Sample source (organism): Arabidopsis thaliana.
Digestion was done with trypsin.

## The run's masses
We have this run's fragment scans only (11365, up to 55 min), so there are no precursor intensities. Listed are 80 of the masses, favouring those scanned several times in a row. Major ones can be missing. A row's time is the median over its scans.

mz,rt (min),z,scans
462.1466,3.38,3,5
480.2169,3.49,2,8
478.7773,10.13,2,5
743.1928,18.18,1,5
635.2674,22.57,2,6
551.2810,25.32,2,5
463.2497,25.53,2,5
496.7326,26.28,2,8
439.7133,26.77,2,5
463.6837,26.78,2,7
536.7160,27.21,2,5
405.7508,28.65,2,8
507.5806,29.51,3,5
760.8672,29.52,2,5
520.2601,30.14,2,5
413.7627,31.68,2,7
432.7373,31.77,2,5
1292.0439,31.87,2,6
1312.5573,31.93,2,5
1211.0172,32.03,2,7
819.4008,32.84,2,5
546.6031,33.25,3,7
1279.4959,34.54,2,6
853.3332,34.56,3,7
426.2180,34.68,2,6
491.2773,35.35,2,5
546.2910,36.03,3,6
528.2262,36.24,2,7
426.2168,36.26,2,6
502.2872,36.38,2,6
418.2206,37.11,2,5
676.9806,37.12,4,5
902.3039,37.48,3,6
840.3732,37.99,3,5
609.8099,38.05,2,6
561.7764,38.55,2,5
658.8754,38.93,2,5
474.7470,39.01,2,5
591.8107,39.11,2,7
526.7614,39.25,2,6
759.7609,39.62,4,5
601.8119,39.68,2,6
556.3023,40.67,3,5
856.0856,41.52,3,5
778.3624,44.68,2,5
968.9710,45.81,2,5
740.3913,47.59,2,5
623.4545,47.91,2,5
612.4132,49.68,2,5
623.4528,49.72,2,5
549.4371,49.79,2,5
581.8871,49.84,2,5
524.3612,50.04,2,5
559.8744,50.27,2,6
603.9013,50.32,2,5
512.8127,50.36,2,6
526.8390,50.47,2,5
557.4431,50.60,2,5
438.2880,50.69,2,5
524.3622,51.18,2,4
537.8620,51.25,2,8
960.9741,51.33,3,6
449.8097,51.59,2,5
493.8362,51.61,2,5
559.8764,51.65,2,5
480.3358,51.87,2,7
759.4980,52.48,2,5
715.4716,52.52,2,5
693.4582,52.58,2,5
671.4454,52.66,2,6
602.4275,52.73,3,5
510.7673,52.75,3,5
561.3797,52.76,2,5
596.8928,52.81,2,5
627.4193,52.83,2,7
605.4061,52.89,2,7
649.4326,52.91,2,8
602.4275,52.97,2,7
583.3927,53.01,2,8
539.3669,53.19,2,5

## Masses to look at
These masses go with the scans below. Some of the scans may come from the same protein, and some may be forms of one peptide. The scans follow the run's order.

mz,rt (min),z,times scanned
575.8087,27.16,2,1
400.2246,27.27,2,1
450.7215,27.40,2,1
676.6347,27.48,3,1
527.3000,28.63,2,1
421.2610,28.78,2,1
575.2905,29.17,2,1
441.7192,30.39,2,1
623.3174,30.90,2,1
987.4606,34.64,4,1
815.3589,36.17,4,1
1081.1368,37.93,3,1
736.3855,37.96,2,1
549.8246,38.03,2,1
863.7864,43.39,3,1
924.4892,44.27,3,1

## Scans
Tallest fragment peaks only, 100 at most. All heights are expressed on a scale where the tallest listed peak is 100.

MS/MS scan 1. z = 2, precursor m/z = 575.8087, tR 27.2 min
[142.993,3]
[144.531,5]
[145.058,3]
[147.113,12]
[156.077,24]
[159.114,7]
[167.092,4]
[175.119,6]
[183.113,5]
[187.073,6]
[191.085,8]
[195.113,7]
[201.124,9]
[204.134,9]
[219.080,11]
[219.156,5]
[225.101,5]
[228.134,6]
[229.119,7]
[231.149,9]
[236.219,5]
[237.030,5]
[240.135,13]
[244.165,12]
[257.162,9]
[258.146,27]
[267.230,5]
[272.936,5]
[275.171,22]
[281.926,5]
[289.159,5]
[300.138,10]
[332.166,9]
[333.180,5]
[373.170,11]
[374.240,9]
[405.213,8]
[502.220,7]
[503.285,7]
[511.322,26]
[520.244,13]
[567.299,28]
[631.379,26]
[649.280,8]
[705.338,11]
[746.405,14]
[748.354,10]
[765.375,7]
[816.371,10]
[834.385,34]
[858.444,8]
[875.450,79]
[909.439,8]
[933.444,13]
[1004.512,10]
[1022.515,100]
Shortlist:
#1 KFEDKEVQK 0.99
From: Heat shock 70 kDa protein BIP1 (BIP1, Q9LKR3) (or a close relative)
Identified fragments: 147.11 y1, 275.17 y2, 374.24 y3, 503.29 y4, 631.38 y5, 746.41 y6, 875.45 y7, 1022.52 y8, 405.21 b3, 520.24 b4, 1004.51 b8, 257.16 y2-H2O, 258.15 y2-NH3, 858.44 b7-H2O, 567.30 precursor-NH3²⁺, 201.12 internal EV-CO, 228.13 internal VQ, 229.12 internal EV, 373.17 internal EDK

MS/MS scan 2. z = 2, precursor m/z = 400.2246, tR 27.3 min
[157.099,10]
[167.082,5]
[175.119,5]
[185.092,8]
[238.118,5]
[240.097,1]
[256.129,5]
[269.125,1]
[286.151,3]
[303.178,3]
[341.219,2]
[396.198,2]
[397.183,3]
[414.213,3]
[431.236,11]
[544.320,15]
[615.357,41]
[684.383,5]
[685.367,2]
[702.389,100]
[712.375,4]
Shortlist:
#1 PSAIQQR 0.99
From: Eukaryotic initiation factor 4A-1 (EIF4A1, P41376) (or a close relative)
Identified fragments: 175.12 y1, 303.18 y2, 431.24 y3, 544.32 y4, 615.36 y5, 702.39 y6, 185.09 b2, 256.13 b3, 286.15 y2-NH3, 414.21 y3-NH3, 684.38 y6-H2O, 685.37 y6-NH3, 167.08 b2-H2O, 238.12 b3-H2O, 157.10 a2

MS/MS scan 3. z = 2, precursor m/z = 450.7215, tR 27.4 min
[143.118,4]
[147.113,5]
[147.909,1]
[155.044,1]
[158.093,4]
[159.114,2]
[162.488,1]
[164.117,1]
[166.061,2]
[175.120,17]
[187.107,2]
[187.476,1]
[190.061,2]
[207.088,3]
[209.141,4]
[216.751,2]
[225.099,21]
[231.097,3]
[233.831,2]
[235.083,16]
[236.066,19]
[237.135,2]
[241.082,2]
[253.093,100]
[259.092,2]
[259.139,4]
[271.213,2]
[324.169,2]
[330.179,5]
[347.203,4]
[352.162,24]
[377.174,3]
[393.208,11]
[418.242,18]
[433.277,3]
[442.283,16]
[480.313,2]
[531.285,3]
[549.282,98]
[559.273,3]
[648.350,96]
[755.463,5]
Shortlist:
#1 DHVMAATR 0.99
From: Eukaryotic translation initiation factor 3 subunit C (TIF3C1, O49160)
Identified fragments: 175.12 y1, 347.20 y3, 418.24 y4, 549.28 y5, 648.35 y6, 393.21 y7²⁺, 253.09 b2, 352.16 b3, 158.09 y1-NH3, 259.14 y2-NH3, 330.18 y3-NH3, 235.08 b2-H2O, 225.10 a2, 324.17 a3, 209.14 internal HV-CO, 237.14 internal HV

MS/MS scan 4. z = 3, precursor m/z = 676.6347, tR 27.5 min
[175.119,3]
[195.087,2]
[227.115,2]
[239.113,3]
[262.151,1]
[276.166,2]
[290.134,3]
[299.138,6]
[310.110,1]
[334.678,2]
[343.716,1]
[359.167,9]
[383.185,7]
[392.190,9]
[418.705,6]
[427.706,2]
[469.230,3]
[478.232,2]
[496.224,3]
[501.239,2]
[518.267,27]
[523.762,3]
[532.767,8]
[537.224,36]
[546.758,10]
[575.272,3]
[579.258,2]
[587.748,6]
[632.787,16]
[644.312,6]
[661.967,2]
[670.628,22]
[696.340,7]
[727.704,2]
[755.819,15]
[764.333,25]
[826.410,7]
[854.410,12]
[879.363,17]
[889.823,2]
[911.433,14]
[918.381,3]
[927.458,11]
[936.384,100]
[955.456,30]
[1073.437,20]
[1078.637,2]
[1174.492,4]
Shortlist:
#1 SRDHTVSATHGDMDQNTR 0.99
From: Eukaryotic initiation factor 4A-1 (EIF4A1, P41376) (or a close relative)
Identified fragments: 175.12 y1, 276.17 y2, 518.27 y4, 764.33 y6, 879.36 y7, 936.38 y8, 1073.44 y9, 537.22 y9²⁺, 1174.49 y10, 587.75 y10²⁺, 359.17 b3, 496.22 b4, 299.14 b5²⁺, 696.34 b6, 392.19 b7²⁺, 854.41 b8, 427.71 b8²⁺, 955.46 b9, 478.23 b9²⁺, 546.76 b10²⁺, 575.27 b11²⁺, 632.79 b12²⁺, 755.82 b14²⁺, 501.24 y4-NH3, 227.12 b2-NH3, 579.26 b5-H2O, 290.13 b5-H2O²⁺, 383.19 b7-H2O²⁺, 418.71 b8-H2O²⁺, 469.23 b9-H2O²⁺, 826.41 a8, 927.46 a9, 670.63 precursor-H2O³⁺, 195.09 internal HG, 239.11 internal HT

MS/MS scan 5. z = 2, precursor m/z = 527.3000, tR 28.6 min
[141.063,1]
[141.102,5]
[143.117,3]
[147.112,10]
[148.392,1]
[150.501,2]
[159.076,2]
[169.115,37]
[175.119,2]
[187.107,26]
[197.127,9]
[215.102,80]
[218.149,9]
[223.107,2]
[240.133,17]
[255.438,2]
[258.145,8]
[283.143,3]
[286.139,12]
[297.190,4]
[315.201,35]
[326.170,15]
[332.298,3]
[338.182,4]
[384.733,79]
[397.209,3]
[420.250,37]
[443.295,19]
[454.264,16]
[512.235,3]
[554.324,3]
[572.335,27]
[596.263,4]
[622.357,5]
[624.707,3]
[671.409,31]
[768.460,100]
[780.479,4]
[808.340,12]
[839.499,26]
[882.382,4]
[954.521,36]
Shortlist:
#1 VDAPVEKPAK 0.99
From: Large ribosomal subunit protein eL6z (RPL6A, Q9FZ76)
Identified fragments: 147.11 y1, 218.15 y2, 315.20 y3, 443.30 y4, 572.34 y5, 671.41 y6, 768.46 y7, 384.73 y7²⁺, 839.50 y8, 420.25 y8²⁺, 954.52 y9, 215.10 b2, 286.14 b3, 297.19 y3-H2O, 554.32 y5-H2O, 187.11 a2, 258.15 a3, 197.13 internal PV, 326.17 internal PVE, 397.21 internal APVE, 454.26 internal PVEK, 622.36 internal PVEKPA

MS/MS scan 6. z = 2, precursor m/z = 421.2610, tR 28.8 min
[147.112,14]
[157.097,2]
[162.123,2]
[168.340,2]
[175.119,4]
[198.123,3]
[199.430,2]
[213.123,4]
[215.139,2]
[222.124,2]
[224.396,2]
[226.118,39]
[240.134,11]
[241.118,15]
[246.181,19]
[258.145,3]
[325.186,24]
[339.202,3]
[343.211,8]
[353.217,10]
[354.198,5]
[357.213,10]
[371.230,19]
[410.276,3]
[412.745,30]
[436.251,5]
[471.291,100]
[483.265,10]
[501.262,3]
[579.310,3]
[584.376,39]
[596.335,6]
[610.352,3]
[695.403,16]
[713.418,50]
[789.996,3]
Shortlist:
#1 KEIPQVK 0.99
From: Large ribosomal subunit protein eL6x (RPL6C, Q9C9C5)
Identified fragments: 147.11 y1, 246.18 y2, 471.29 y4, 584.38 y5, 713.42 y6, 357.21 y6²⁺, 258.15 b2, 371.23 b3, 596.34 b5, 695.40 b6, 240.13 b2-H2O, 241.12 b2-NH3, 353.22 b3-H2O, 354.20 b3-NH3, 579.31 b5-NH3, 339.20 b6-H2O²⁺, 412.75 precursor-NH3²⁺, 198.12 internal PQ-CO, 226.12 internal PQ, 325.19 internal PQV

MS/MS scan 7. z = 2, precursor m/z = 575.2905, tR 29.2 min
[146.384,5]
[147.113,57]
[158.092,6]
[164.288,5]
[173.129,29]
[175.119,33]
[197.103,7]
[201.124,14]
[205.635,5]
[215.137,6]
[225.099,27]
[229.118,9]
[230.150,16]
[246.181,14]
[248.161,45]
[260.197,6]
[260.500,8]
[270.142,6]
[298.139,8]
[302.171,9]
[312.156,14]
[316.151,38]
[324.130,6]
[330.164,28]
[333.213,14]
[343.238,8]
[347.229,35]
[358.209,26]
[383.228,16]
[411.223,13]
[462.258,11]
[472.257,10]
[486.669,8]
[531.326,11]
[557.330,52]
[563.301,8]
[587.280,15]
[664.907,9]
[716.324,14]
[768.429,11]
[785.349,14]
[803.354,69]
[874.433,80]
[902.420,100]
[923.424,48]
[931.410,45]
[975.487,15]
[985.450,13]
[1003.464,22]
Shortlist:
#1 DSLRDESVTK 0.99
From: Importin N-terminal domain-containing protein (AN1_LOCUS12188, A0A654F5A9)
Identified fragments: 147.11 y1, 248.16 y2, 347.23 y3, 563.30 y5, 316.15 b3, 472.26 b4, 587.28 b5, 716.32 b6, 803.35 b7, 902.42 b8, 1003.46 b9, 230.15 y2-H2O, 298.14 b3-H2O, 785.35 b7-H2O, 985.45 b9-H2O, 874.43 a8, 173.13 internal SL-CO, 201.12 internal SL

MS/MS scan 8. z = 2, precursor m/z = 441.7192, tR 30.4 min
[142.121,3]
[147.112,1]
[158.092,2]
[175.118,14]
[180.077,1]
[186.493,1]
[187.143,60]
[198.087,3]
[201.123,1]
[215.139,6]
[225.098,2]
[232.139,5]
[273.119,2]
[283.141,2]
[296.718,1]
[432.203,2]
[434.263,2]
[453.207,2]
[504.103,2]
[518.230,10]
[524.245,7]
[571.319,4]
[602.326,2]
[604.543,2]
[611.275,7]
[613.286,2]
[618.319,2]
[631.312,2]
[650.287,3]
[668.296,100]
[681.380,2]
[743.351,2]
Shortlist:
#1 TIGSAYDR 0.99
From: Nuclear speckle RNA-binding protein A (NSRA, A1A6K6)
Identified fragments: 175.12 y1, 453.21 y3, 524.25 y4, 611.28 y5, 668.30 y6, 215.14 b2, 158.09 y1-NH3, 273.12 y2-NH3, 650.29 y6-H2O, 187.14 a2

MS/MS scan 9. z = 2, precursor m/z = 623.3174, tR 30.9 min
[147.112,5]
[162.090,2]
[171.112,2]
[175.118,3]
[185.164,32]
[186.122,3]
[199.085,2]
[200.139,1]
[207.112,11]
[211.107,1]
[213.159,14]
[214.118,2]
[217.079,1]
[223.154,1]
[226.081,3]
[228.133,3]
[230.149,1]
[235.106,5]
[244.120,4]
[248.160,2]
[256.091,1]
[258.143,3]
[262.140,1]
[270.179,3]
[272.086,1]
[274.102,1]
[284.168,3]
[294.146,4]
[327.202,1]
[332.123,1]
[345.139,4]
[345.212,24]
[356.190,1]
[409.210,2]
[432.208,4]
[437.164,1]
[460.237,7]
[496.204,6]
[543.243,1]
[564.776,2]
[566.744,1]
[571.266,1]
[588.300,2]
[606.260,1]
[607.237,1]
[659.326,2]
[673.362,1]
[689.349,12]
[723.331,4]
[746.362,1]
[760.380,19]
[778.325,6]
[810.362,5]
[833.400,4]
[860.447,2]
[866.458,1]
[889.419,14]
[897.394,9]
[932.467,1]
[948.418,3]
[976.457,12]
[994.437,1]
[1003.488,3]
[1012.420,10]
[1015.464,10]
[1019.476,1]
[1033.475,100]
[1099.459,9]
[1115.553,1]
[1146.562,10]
Shortlist:
#1 VLGSEATQDPTK 0.99
From: Protein RDM16 (RDM16, Q9C7E7)
Identified fragments: 147.11 y1, 248.16 y2, 345.21 y3, 460.24 y4, 588.30 y5, 689.35 y6, 760.38 y7, 889.42 y8, 976.46 y9, 1033.48 y10, 1146.56 y11, 213.16 b2, 270.18 b3, 230.15 y2-H2O, 327.20 y3-H2O, 571.27 y5-NH3, 1015.46 y10-H2O, 564.78 y11-H2O²⁺, 185.16 a2, 171.11 internal LG, 217.08 internal SE, 256.09 internal GSE-H2O, 258.14 internal LGS, 274.10 internal GSE, 345.14 internal TQD
Likely interfering peptide: FSDSSVQSDM[Oxidation]K (2+), giving 235.11 b2, 294.15 y2, 437.16 b4, 496.20 y4, 723.33 y6, 810.36 y7, 897.39 y8, 1012.42 y9, 1099.46 y10

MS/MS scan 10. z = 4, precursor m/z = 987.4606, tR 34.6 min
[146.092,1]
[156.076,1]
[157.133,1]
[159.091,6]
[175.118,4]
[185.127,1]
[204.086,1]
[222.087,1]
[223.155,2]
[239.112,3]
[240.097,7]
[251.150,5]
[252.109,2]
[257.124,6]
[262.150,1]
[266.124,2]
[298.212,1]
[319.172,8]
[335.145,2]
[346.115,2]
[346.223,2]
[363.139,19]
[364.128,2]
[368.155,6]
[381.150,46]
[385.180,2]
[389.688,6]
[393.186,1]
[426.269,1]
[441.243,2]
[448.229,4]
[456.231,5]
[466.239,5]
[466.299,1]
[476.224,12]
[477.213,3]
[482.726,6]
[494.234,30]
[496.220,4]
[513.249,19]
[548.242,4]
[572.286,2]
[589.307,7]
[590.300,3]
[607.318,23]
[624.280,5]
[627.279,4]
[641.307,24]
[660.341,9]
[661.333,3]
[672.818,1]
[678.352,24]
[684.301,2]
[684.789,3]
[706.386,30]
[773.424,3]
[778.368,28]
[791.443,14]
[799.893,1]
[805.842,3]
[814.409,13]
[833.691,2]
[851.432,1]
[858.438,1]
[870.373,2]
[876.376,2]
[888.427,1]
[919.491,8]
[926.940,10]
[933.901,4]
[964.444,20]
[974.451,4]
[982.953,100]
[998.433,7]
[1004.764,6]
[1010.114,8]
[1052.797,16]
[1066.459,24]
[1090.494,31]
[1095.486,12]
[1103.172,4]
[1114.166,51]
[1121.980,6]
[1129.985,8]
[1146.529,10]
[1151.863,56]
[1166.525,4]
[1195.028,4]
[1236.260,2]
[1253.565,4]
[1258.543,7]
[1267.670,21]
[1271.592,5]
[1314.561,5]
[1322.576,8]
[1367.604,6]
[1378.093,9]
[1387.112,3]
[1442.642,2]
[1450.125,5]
Shortlist:
#1 ENHLLALQQQQQQQQHQQQNENSAMWHQGHGSR 0.99
From: Uncharacterized protein F15D2.28 (F15D2.28, Q9C7R4)
Identified fragments: 175.12 y1, 262.15 y2, 319.17 y3, 456.23 y4, 513.25 y5, 641.31 y6, 778.37 y7, 389.69 y7²⁺, 964.44 y8, 482.73 y8²⁺, 1095.49 y9, 548.24 y9²⁺, 1166.53 y10, 1253.57 y11, 627.28 y11²⁺, 1367.60 y12, 684.30 y12²⁺, 805.84 y14²⁺, 933.90 y16²⁺, 1066.46 y18²⁺, 1258.54 y21²⁺, 1322.58 y22²⁺, 1010.11 y25³⁺, 1052.80 y26³⁺, 1090.49 y27³⁺, 1114.17 y28³⁺, 1151.86 y29³⁺, 381.15 b3, 494.23 b4, 607.32 b5, 678.35 b6, 791.44 b7, 919.49 b8, 496.22 y5-NH3, 624.28 y6-NH3, 1121.98 y19-NH3²⁺, 1378.09 y23-NH3²⁺, 363.14 b3-H2O, 364.13 b3-NH3, 476.22 b4-H2O, 477.21 b4-NH3, 589.31 b5-H2O, 660.34 b6-H2O, 661.33 b6-NH3, 773.42 b7-H2O, 466.24 a4, 982.95 precursor-H2O⁴⁺, 157.13 internal LA-CO, 185.13 internal LA, 223.16 internal HL-CO, 251.15 internal HL, 252.11 internal NH, 257.12 internal QQ, 266.12 internal QH, 298.21 internal LLA, 385.18 internal QQQ, 426.27 internal LALQ, 441.24 internal ALQQ, 159.09 W immonium

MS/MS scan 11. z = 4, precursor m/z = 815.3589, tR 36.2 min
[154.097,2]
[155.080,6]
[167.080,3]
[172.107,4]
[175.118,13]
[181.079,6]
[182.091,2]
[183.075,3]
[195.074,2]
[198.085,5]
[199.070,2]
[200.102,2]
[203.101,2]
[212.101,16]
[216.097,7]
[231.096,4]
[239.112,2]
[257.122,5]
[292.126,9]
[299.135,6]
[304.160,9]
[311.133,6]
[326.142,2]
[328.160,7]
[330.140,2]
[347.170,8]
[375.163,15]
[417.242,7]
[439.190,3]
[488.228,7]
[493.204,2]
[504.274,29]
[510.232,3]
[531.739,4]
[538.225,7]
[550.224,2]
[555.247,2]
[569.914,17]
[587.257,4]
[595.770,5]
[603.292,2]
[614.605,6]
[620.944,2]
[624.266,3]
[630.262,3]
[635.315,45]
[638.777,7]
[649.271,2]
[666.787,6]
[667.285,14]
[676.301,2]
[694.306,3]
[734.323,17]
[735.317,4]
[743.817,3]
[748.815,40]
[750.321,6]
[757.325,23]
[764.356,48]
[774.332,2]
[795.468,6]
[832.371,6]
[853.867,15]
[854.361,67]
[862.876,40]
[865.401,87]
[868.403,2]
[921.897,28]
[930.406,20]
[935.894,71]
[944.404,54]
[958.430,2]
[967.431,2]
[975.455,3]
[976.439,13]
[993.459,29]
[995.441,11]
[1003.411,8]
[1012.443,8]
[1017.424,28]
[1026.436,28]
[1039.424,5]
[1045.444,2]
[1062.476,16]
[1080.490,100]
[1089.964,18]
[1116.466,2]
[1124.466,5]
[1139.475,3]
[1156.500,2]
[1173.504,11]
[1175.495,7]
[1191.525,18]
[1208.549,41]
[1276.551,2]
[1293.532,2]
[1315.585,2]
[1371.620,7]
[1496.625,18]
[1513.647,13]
Shortlist:
#1 QAQQQQHYGSHGYPNYYQSQTEMSLER 0.99
From: Uncharacterized protein F15D2.28 (F15D2.28, Q9C7R4)
Identified fragments: 175.12 y1, 304.16 y2, 417.24 y3, 504.27 y4, 635.32 y5, 764.36 y6, 865.40 y7, 993.46 y8, 1080.49 y9, 1208.55 y10, 1371.62 y11, 200.10 b2, 328.16 b3, 1012.44 b8, 1156.50 b10, 1513.65 b13, 757.33 b13²⁺, 862.88 b15²⁺, 944.40 b16²⁺, 1089.96 b18²⁺, 975.46 y8-H2O, 976.44 y8-NH3, 488.23 y8-H2O²⁺, 1062.48 y9-H2O, 531.74 y9-H2O²⁺, 1191.53 y10-NH3, 595.77 y10-H2O²⁺, 182.09 b2-H2O, 183.08 b2-NH3, 311.13 b3-NH3, 439.19 b4-NH3, 1139.48 b10-NH3, 638.78 b11-NH3²⁺, 666.79 b12-H2O²⁺, 667.29 b12-NH3²⁺, 1496.63 b13-NH3, 748.82 b13-NH3²⁺, 853.87 b15-H2O²⁺, 854.36 b15-NH3²⁺, 935.89 b16-NH3²⁺, 1017.42 b17-NH3²⁺, 1124.47 b19-H2O²⁺, 172.11 a2, 198.09 internal QS-H2O, 203.10 internal TE-CO, 212.10 internal PN, 216.10 internal QS, 231.10 internal TE, 257.12 internal QQ, 292.13 internal YQ, 375.16 internal YPN, 538.23 internal YPNY

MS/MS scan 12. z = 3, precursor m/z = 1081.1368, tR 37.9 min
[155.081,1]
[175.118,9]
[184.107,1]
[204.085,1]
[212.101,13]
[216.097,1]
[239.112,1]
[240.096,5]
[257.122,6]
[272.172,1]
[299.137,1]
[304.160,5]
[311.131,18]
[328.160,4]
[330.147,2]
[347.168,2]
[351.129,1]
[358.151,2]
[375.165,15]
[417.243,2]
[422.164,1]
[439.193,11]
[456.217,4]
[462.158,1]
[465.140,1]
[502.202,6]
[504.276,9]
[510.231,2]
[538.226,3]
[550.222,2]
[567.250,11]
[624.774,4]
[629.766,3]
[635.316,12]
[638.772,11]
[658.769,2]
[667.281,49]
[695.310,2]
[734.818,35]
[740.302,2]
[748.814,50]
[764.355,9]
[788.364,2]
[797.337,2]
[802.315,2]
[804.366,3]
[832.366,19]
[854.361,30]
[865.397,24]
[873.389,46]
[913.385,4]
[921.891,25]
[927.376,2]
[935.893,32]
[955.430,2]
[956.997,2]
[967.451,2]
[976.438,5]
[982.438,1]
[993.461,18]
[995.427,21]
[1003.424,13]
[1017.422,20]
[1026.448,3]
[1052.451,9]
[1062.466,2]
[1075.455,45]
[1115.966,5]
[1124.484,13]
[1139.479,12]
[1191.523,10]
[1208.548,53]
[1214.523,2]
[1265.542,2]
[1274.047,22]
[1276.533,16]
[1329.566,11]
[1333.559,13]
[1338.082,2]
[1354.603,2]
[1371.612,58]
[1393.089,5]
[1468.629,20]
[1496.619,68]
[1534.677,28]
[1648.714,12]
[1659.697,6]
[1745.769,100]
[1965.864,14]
Compared with scan 11, this peptide measures about 17.02 Da lighter. The peaks in common include that scan's y3, y4, y5, y6, y7, y8, y10 and y11. Shifted by that mass, divided by the ion's charge: that scan's b8 to 995.43, b10 to 1139.48, b13 to 1496.62, b13²⁺ to 748.81, b15²⁺ to 854.36.
Shortlist:
#1 [Gln->pyro-Glu]-QAQQQQHYGSHGYPNYYQSQTEMSLER 0.99
From: Uncharacterized protein F15D2.28 (F15D2.28, Q9C7R4)
Identified fragments: 175.12 y1, 304.16 y2, 417.24 y3, 504.28 y4, 635.32 y5, 764.36 y6, 865.40 y7, 993.46 y8, 1208.55 y10, 1371.61 y11, 1534.68 y12, 1648.71 y13, 1745.77 y14, 873.39 y14²⁺, 1965.86 y16, 1274.05 y21²⁺, 1338.08 y22²⁺, 311.13 b3, 439.19 b4, 567.25 b5, 695.31 b6, 832.37 b7, 995.43 b8, 1052.45 b9, 1139.48 b10, 1276.53 b11, 638.77 b11²⁺, 1333.56 b12, 667.28 b12²⁺, 1496.62 b13, 748.81 b13²⁺, 797.34 b14²⁺, 854.36 b15²⁺, 935.89 b16²⁺, 1017.42 b17²⁺, 976.44 y8-NH3, 1191.52 y10-NH3, 1265.54 y21-NH3²⁺, 1329.57 y22-NH3²⁺, 1393.09 y23-H2O²⁺, 422.16 b4-NH3, 550.22 b5-NH3, 629.77 b11-H2O²⁺, 658.77 b12-NH3²⁺, 740.30 b13-NH3²⁺, 927.38 b16-NH3²⁺, 1115.97 b19-H2O²⁺, 155.08 a2, 804.37 a7, 1468.63 a13, 1075.46 precursor-NH3³⁺, 184.11 internal PN-CO, 212.10 internal PN, 216.10 internal QS, 257.12 internal QQ, 328.16 internal AQQ, 358.15 internal HYG, 375.17 internal YPN, 456.22 internal AQQQ, 538.23 internal YPNY

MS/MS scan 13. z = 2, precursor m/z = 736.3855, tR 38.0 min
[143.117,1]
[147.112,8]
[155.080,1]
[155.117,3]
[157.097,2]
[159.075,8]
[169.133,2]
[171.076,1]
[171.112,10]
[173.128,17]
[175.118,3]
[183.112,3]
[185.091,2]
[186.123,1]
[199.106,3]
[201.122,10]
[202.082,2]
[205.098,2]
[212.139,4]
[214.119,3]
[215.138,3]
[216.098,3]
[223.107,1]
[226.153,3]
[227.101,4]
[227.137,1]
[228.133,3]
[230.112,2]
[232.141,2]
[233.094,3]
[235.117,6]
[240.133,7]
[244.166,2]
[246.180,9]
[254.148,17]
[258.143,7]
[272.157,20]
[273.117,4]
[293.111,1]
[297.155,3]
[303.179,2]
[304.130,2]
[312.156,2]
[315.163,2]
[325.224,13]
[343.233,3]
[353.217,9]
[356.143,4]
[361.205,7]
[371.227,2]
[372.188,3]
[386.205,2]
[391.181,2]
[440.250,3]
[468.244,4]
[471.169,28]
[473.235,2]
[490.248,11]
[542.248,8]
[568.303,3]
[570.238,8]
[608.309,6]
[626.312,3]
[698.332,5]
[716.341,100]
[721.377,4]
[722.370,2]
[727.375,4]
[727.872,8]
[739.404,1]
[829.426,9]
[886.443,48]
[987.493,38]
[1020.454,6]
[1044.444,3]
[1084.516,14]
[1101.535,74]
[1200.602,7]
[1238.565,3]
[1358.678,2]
Shortlist:
#1 IGTVNTGLPEEDVK 0.99
From: RING-type E3 ubiquitin transferase (Q9MAI1)
Identified fragments: 147.11 y1, 246.18 y2, 361.21 y3, 490.25 y4, 716.34 y6, 829.43 y7, 886.44 y8, 987.49 y9, 1101.54 y10, 1200.60 y11, 1358.68 y13, 171.11 b2, 272.16 b3, 371.23 b4, 698.33 y6-H2O, 1084.52 y10-NH3, 254.15 b3-H2O, 353.22 b4-H2O, 468.24 b5-NH3, 568.30 b6-H2O, 626.31 b7-NH3, 143.12 a2, 244.17 a3, 343.23 a4, 727.38 precursor-H2O²⁺, 727.87 precursor-NH3²⁺, 159.08 internal GT, 173.13 internal TV-CO, 183.11 internal TV-H2O, 186.12 internal VN-CO, 199.11 internal PE-CO, 201.12 internal TV, 214.12 internal VN, 216.10 internal NT, 227.10 internal PE, 240.13 internal GTV-H2O, 258.14 internal GTV, 273.12 internal NTG, 297.16 internal TVN-H2O, 315.16 internal TVN, 356.14 internal PEE, 372.19 internal GTVN, 471.17 internal PEED, 570.24 internal PEEDV

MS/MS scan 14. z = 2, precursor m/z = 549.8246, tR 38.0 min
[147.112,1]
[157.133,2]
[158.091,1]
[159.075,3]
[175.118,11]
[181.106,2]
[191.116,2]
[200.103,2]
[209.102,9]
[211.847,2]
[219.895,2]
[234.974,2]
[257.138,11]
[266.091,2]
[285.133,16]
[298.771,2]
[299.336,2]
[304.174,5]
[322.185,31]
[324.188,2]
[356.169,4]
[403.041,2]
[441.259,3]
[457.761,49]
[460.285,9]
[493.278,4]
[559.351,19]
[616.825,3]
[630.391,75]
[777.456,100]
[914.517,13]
Shortlist:
#1 LAHFAVVVSR 0.99
From: 26S proteasome non-ATPase regulatory subunit 13 homolog B (RPN9B, Q8GYA6) (or a close relative)
Identified fragments: 175.12 y1, 460.29 y4, 559.35 y5, 630.39 y6, 777.46 y7, 914.52 y8, 457.76 y8²⁺, 493.28 y9²⁺, 322.19 b3, 158.09 y1-NH3, 304.17 b3-H2O, 157.13 a2, 181.11 internal AH-CO, 209.10 internal AH, 257.14 internal HF-CO, 285.13 internal HF, 356.17 internal AHF

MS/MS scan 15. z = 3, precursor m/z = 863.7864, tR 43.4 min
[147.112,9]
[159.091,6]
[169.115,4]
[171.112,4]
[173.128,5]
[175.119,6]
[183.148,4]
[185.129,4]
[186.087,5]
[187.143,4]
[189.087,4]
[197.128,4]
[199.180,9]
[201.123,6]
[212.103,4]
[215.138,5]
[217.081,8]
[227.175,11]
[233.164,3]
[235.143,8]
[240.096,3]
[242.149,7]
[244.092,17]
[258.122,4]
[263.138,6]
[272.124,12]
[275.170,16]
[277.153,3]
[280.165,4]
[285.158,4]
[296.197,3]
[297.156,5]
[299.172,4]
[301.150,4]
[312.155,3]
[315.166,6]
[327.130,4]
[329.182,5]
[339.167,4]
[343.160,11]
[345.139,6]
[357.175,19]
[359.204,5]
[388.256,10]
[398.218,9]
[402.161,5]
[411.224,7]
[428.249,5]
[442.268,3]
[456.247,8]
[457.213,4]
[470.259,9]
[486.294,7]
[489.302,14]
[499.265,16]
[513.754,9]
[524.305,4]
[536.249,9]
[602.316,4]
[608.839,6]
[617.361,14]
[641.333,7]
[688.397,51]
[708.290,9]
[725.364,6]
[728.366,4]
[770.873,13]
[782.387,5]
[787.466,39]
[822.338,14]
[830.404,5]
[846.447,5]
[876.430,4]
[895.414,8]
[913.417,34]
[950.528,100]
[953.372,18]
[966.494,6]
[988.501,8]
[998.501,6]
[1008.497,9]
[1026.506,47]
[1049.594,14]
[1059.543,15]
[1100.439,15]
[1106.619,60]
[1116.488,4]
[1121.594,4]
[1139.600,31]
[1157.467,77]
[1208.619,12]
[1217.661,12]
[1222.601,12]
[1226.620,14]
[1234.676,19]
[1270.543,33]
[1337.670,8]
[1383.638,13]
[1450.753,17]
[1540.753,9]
Shortlist:
#1 IFHTPEGMLLSEQGVYVAQTIGAK 0.99
From: Protein ILITYHIA (ILA, F4I893)
Identified fragments: 147.11 y1, 275.17 y3, 388.26 y4, 489.30 y5, 617.36 y6, 688.40 y7, 787.47 y8, 950.53 y9, 1049.59 y10, 1106.62 y11, 1234.68 y12, 1450.75 y14, 398.22 b3, 499.27 b4, 725.36 b6, 782.39 b7, 913.42 b8, 457.21 b8²⁺, 1026.51 b9, 513.75 b9²⁺, 1139.60 b10, 1226.62 b11, 1540.75 b14, 770.87 b14²⁺, 201.12 y2-NH3, 1217.66 y12-NH3, 608.84 y12-H2O²⁺, 988.50 y19-H2O²⁺, 895.41 b8-H2O, 1008.50 b9-H2O, 1208.62 b11-H2O, 233.16 a2, 171.11 internal VA, 186.09 internal QG, 187.14 internal TI-CO, 189.09 internal SE-CO, 197.13 internal TI-H2O, 199.18 internal LL-CO, 215.14 internal TI, 217.08 internal SE, 227.18 internal LL, 235.14 internal VY-CO, 242.15 internal IGA, 263.14 internal VY, 285.16 internal QGV, 299.17 internal VAQ, 301.15 internal AQT, 327.13 internal SEQ-H2O, 345.14 internal SEQ, 402.16 internal SEQG, 641.33 internal PEGMLL

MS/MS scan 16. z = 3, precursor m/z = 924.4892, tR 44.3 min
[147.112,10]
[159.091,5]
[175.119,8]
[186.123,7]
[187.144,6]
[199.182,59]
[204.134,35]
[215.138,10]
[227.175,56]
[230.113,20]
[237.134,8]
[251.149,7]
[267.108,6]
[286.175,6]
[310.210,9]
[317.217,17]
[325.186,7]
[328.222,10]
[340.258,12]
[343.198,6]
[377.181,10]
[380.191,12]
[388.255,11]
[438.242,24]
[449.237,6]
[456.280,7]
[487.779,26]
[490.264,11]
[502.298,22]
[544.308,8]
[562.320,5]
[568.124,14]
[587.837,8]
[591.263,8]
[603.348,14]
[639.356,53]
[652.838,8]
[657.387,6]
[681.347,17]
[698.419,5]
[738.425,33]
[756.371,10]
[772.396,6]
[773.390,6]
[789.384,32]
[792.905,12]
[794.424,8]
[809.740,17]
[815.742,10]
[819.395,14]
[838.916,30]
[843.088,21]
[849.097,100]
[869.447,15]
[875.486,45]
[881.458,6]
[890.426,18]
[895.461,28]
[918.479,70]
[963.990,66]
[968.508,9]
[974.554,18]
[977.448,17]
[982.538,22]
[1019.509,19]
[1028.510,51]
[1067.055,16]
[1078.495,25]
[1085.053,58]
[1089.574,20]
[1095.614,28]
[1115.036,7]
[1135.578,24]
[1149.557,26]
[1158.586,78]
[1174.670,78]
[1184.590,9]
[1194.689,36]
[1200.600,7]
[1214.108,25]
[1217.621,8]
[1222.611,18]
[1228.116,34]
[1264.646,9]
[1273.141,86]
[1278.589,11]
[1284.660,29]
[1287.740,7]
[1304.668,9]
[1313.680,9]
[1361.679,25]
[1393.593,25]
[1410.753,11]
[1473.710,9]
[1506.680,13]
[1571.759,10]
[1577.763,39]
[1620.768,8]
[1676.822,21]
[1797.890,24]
Shortlist:
#1 LLTQFLEHLVSEGSQDVHVHNALGK 0.99
From: Clathrin heavy chain 2 (CHC2, Q0WLB5) (or a close relative)
Identified fragments: 147.11 y1, 204.13 y2, 317.22 y3, 388.26 y4, 502.30 y5, 639.36 y6, 738.43 y7, 875.49 y8, 438.24 y8²⁺, 974.55 y9, 487.78 y9²⁺, 1089.57 y10, 1304.67 y12, 652.84 y12²⁺, 1361.68 y13, 681.35 y13²⁺, 1577.76 y15, 789.38 y15²⁺, 1676.82 y16, 838.92 y16²⁺, 895.46 y17²⁺, 963.99 y18²⁺, 1028.51 y19²⁺, 1085.05 y20²⁺, 1158.59 y21²⁺, 1222.61 y22²⁺, 1273.14 y23²⁺, 849.10 y23³⁺, 227.18 b2, 328.22 b3, 456.28 b4, 603.35 b5, 982.54 b8, 1095.61 b9, 1194.69 b10, 1410.75 b12, 1797.89 b16, 1067.06 b19²⁺, 1135.58 b20²⁺, 1228.12 b22²⁺, 1284.66 b23²⁺, 186.12 y2-H2O, 1200.60 y11-NH3, 1473.71 y14-NH3, 1019.51 y19-H2O²⁺, 1214.11 y22-NH3²⁺, 310.21 b3-H2O, 698.42 b6-H2O, 199.18 a2, 918.48 precursor-H2O³⁺, 187.14 internal LT-CO, 215.14 internal LT, 230.11 internal TQ, 237.13 internal VH, 251.15 internal HL, 267.11 internal EH, 325.19 internal LTQ-H2O, 343.20 internal LTQ, 377.18 internal TQF, 380.19 internal LEH, 490.26 internal LTQF

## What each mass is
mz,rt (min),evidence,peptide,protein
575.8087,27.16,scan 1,KFEDKEVQK,BIP1 (or a close relative)
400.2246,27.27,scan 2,PSAIQQR,EIF4A1 (or a close relative)
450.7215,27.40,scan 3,DHVMAATR,TIF3C1
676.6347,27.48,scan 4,SRDHTVSATHGDMDQNTR,EIF4A1 (or a close relative)
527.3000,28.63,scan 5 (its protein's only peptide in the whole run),VDAPVEKPAK,RPL6A (rests on one peptide)
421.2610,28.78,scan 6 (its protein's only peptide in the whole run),KEIPQVK,RPL6C (rests on one peptide)
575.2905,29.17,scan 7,DSLRDESVTK,Importin N-terminal domain-containing protein (A0A654F5A9)
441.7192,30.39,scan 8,TIGSAYDR,NSRA
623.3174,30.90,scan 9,VLGSEATQDPTK,RDM16
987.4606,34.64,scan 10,ENHLLALQQQQQQQQHQQQNENSAMWHQGHGSR,F15D2.28
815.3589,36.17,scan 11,QAQQQQHYGSHGYPNYYQSQTEMSLER,F15D2.28
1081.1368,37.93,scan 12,[Gln->pyro-Glu]-QAQQQQHYGSHGYPNYYQSQTEMSLER,F15D2.28
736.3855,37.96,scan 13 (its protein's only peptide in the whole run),IGTVNTGLPEEDVK,RING-type E3 ubiquitin transferase (Q9MAI1) (rests on one peptide)
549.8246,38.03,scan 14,LAHFAVVVSR,RPN9B (or a close relative)
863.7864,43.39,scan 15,IFHTPEGMLLSEQGVYVAQTIGAK,ILA
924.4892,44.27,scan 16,LLTQFLEHLVSEGSQDVHVHNALGK,CHC2 (or a close relative)

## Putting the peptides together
- Scans 2 and 4: 2 peptides of Eukaryotic initiation factor 4A-1 (EIF4A1, P41376). These scans cover residues 62-68 and 300-317 of its 412 residues. Each could also come from a close relative.
- Scans 10, 11 and 12: 2 peptides of Uncharacterized protein F15D2.28 (F15D2.28, Q9C7R4). These scans cover residues 732-764 and 803-829 of its 858 residues.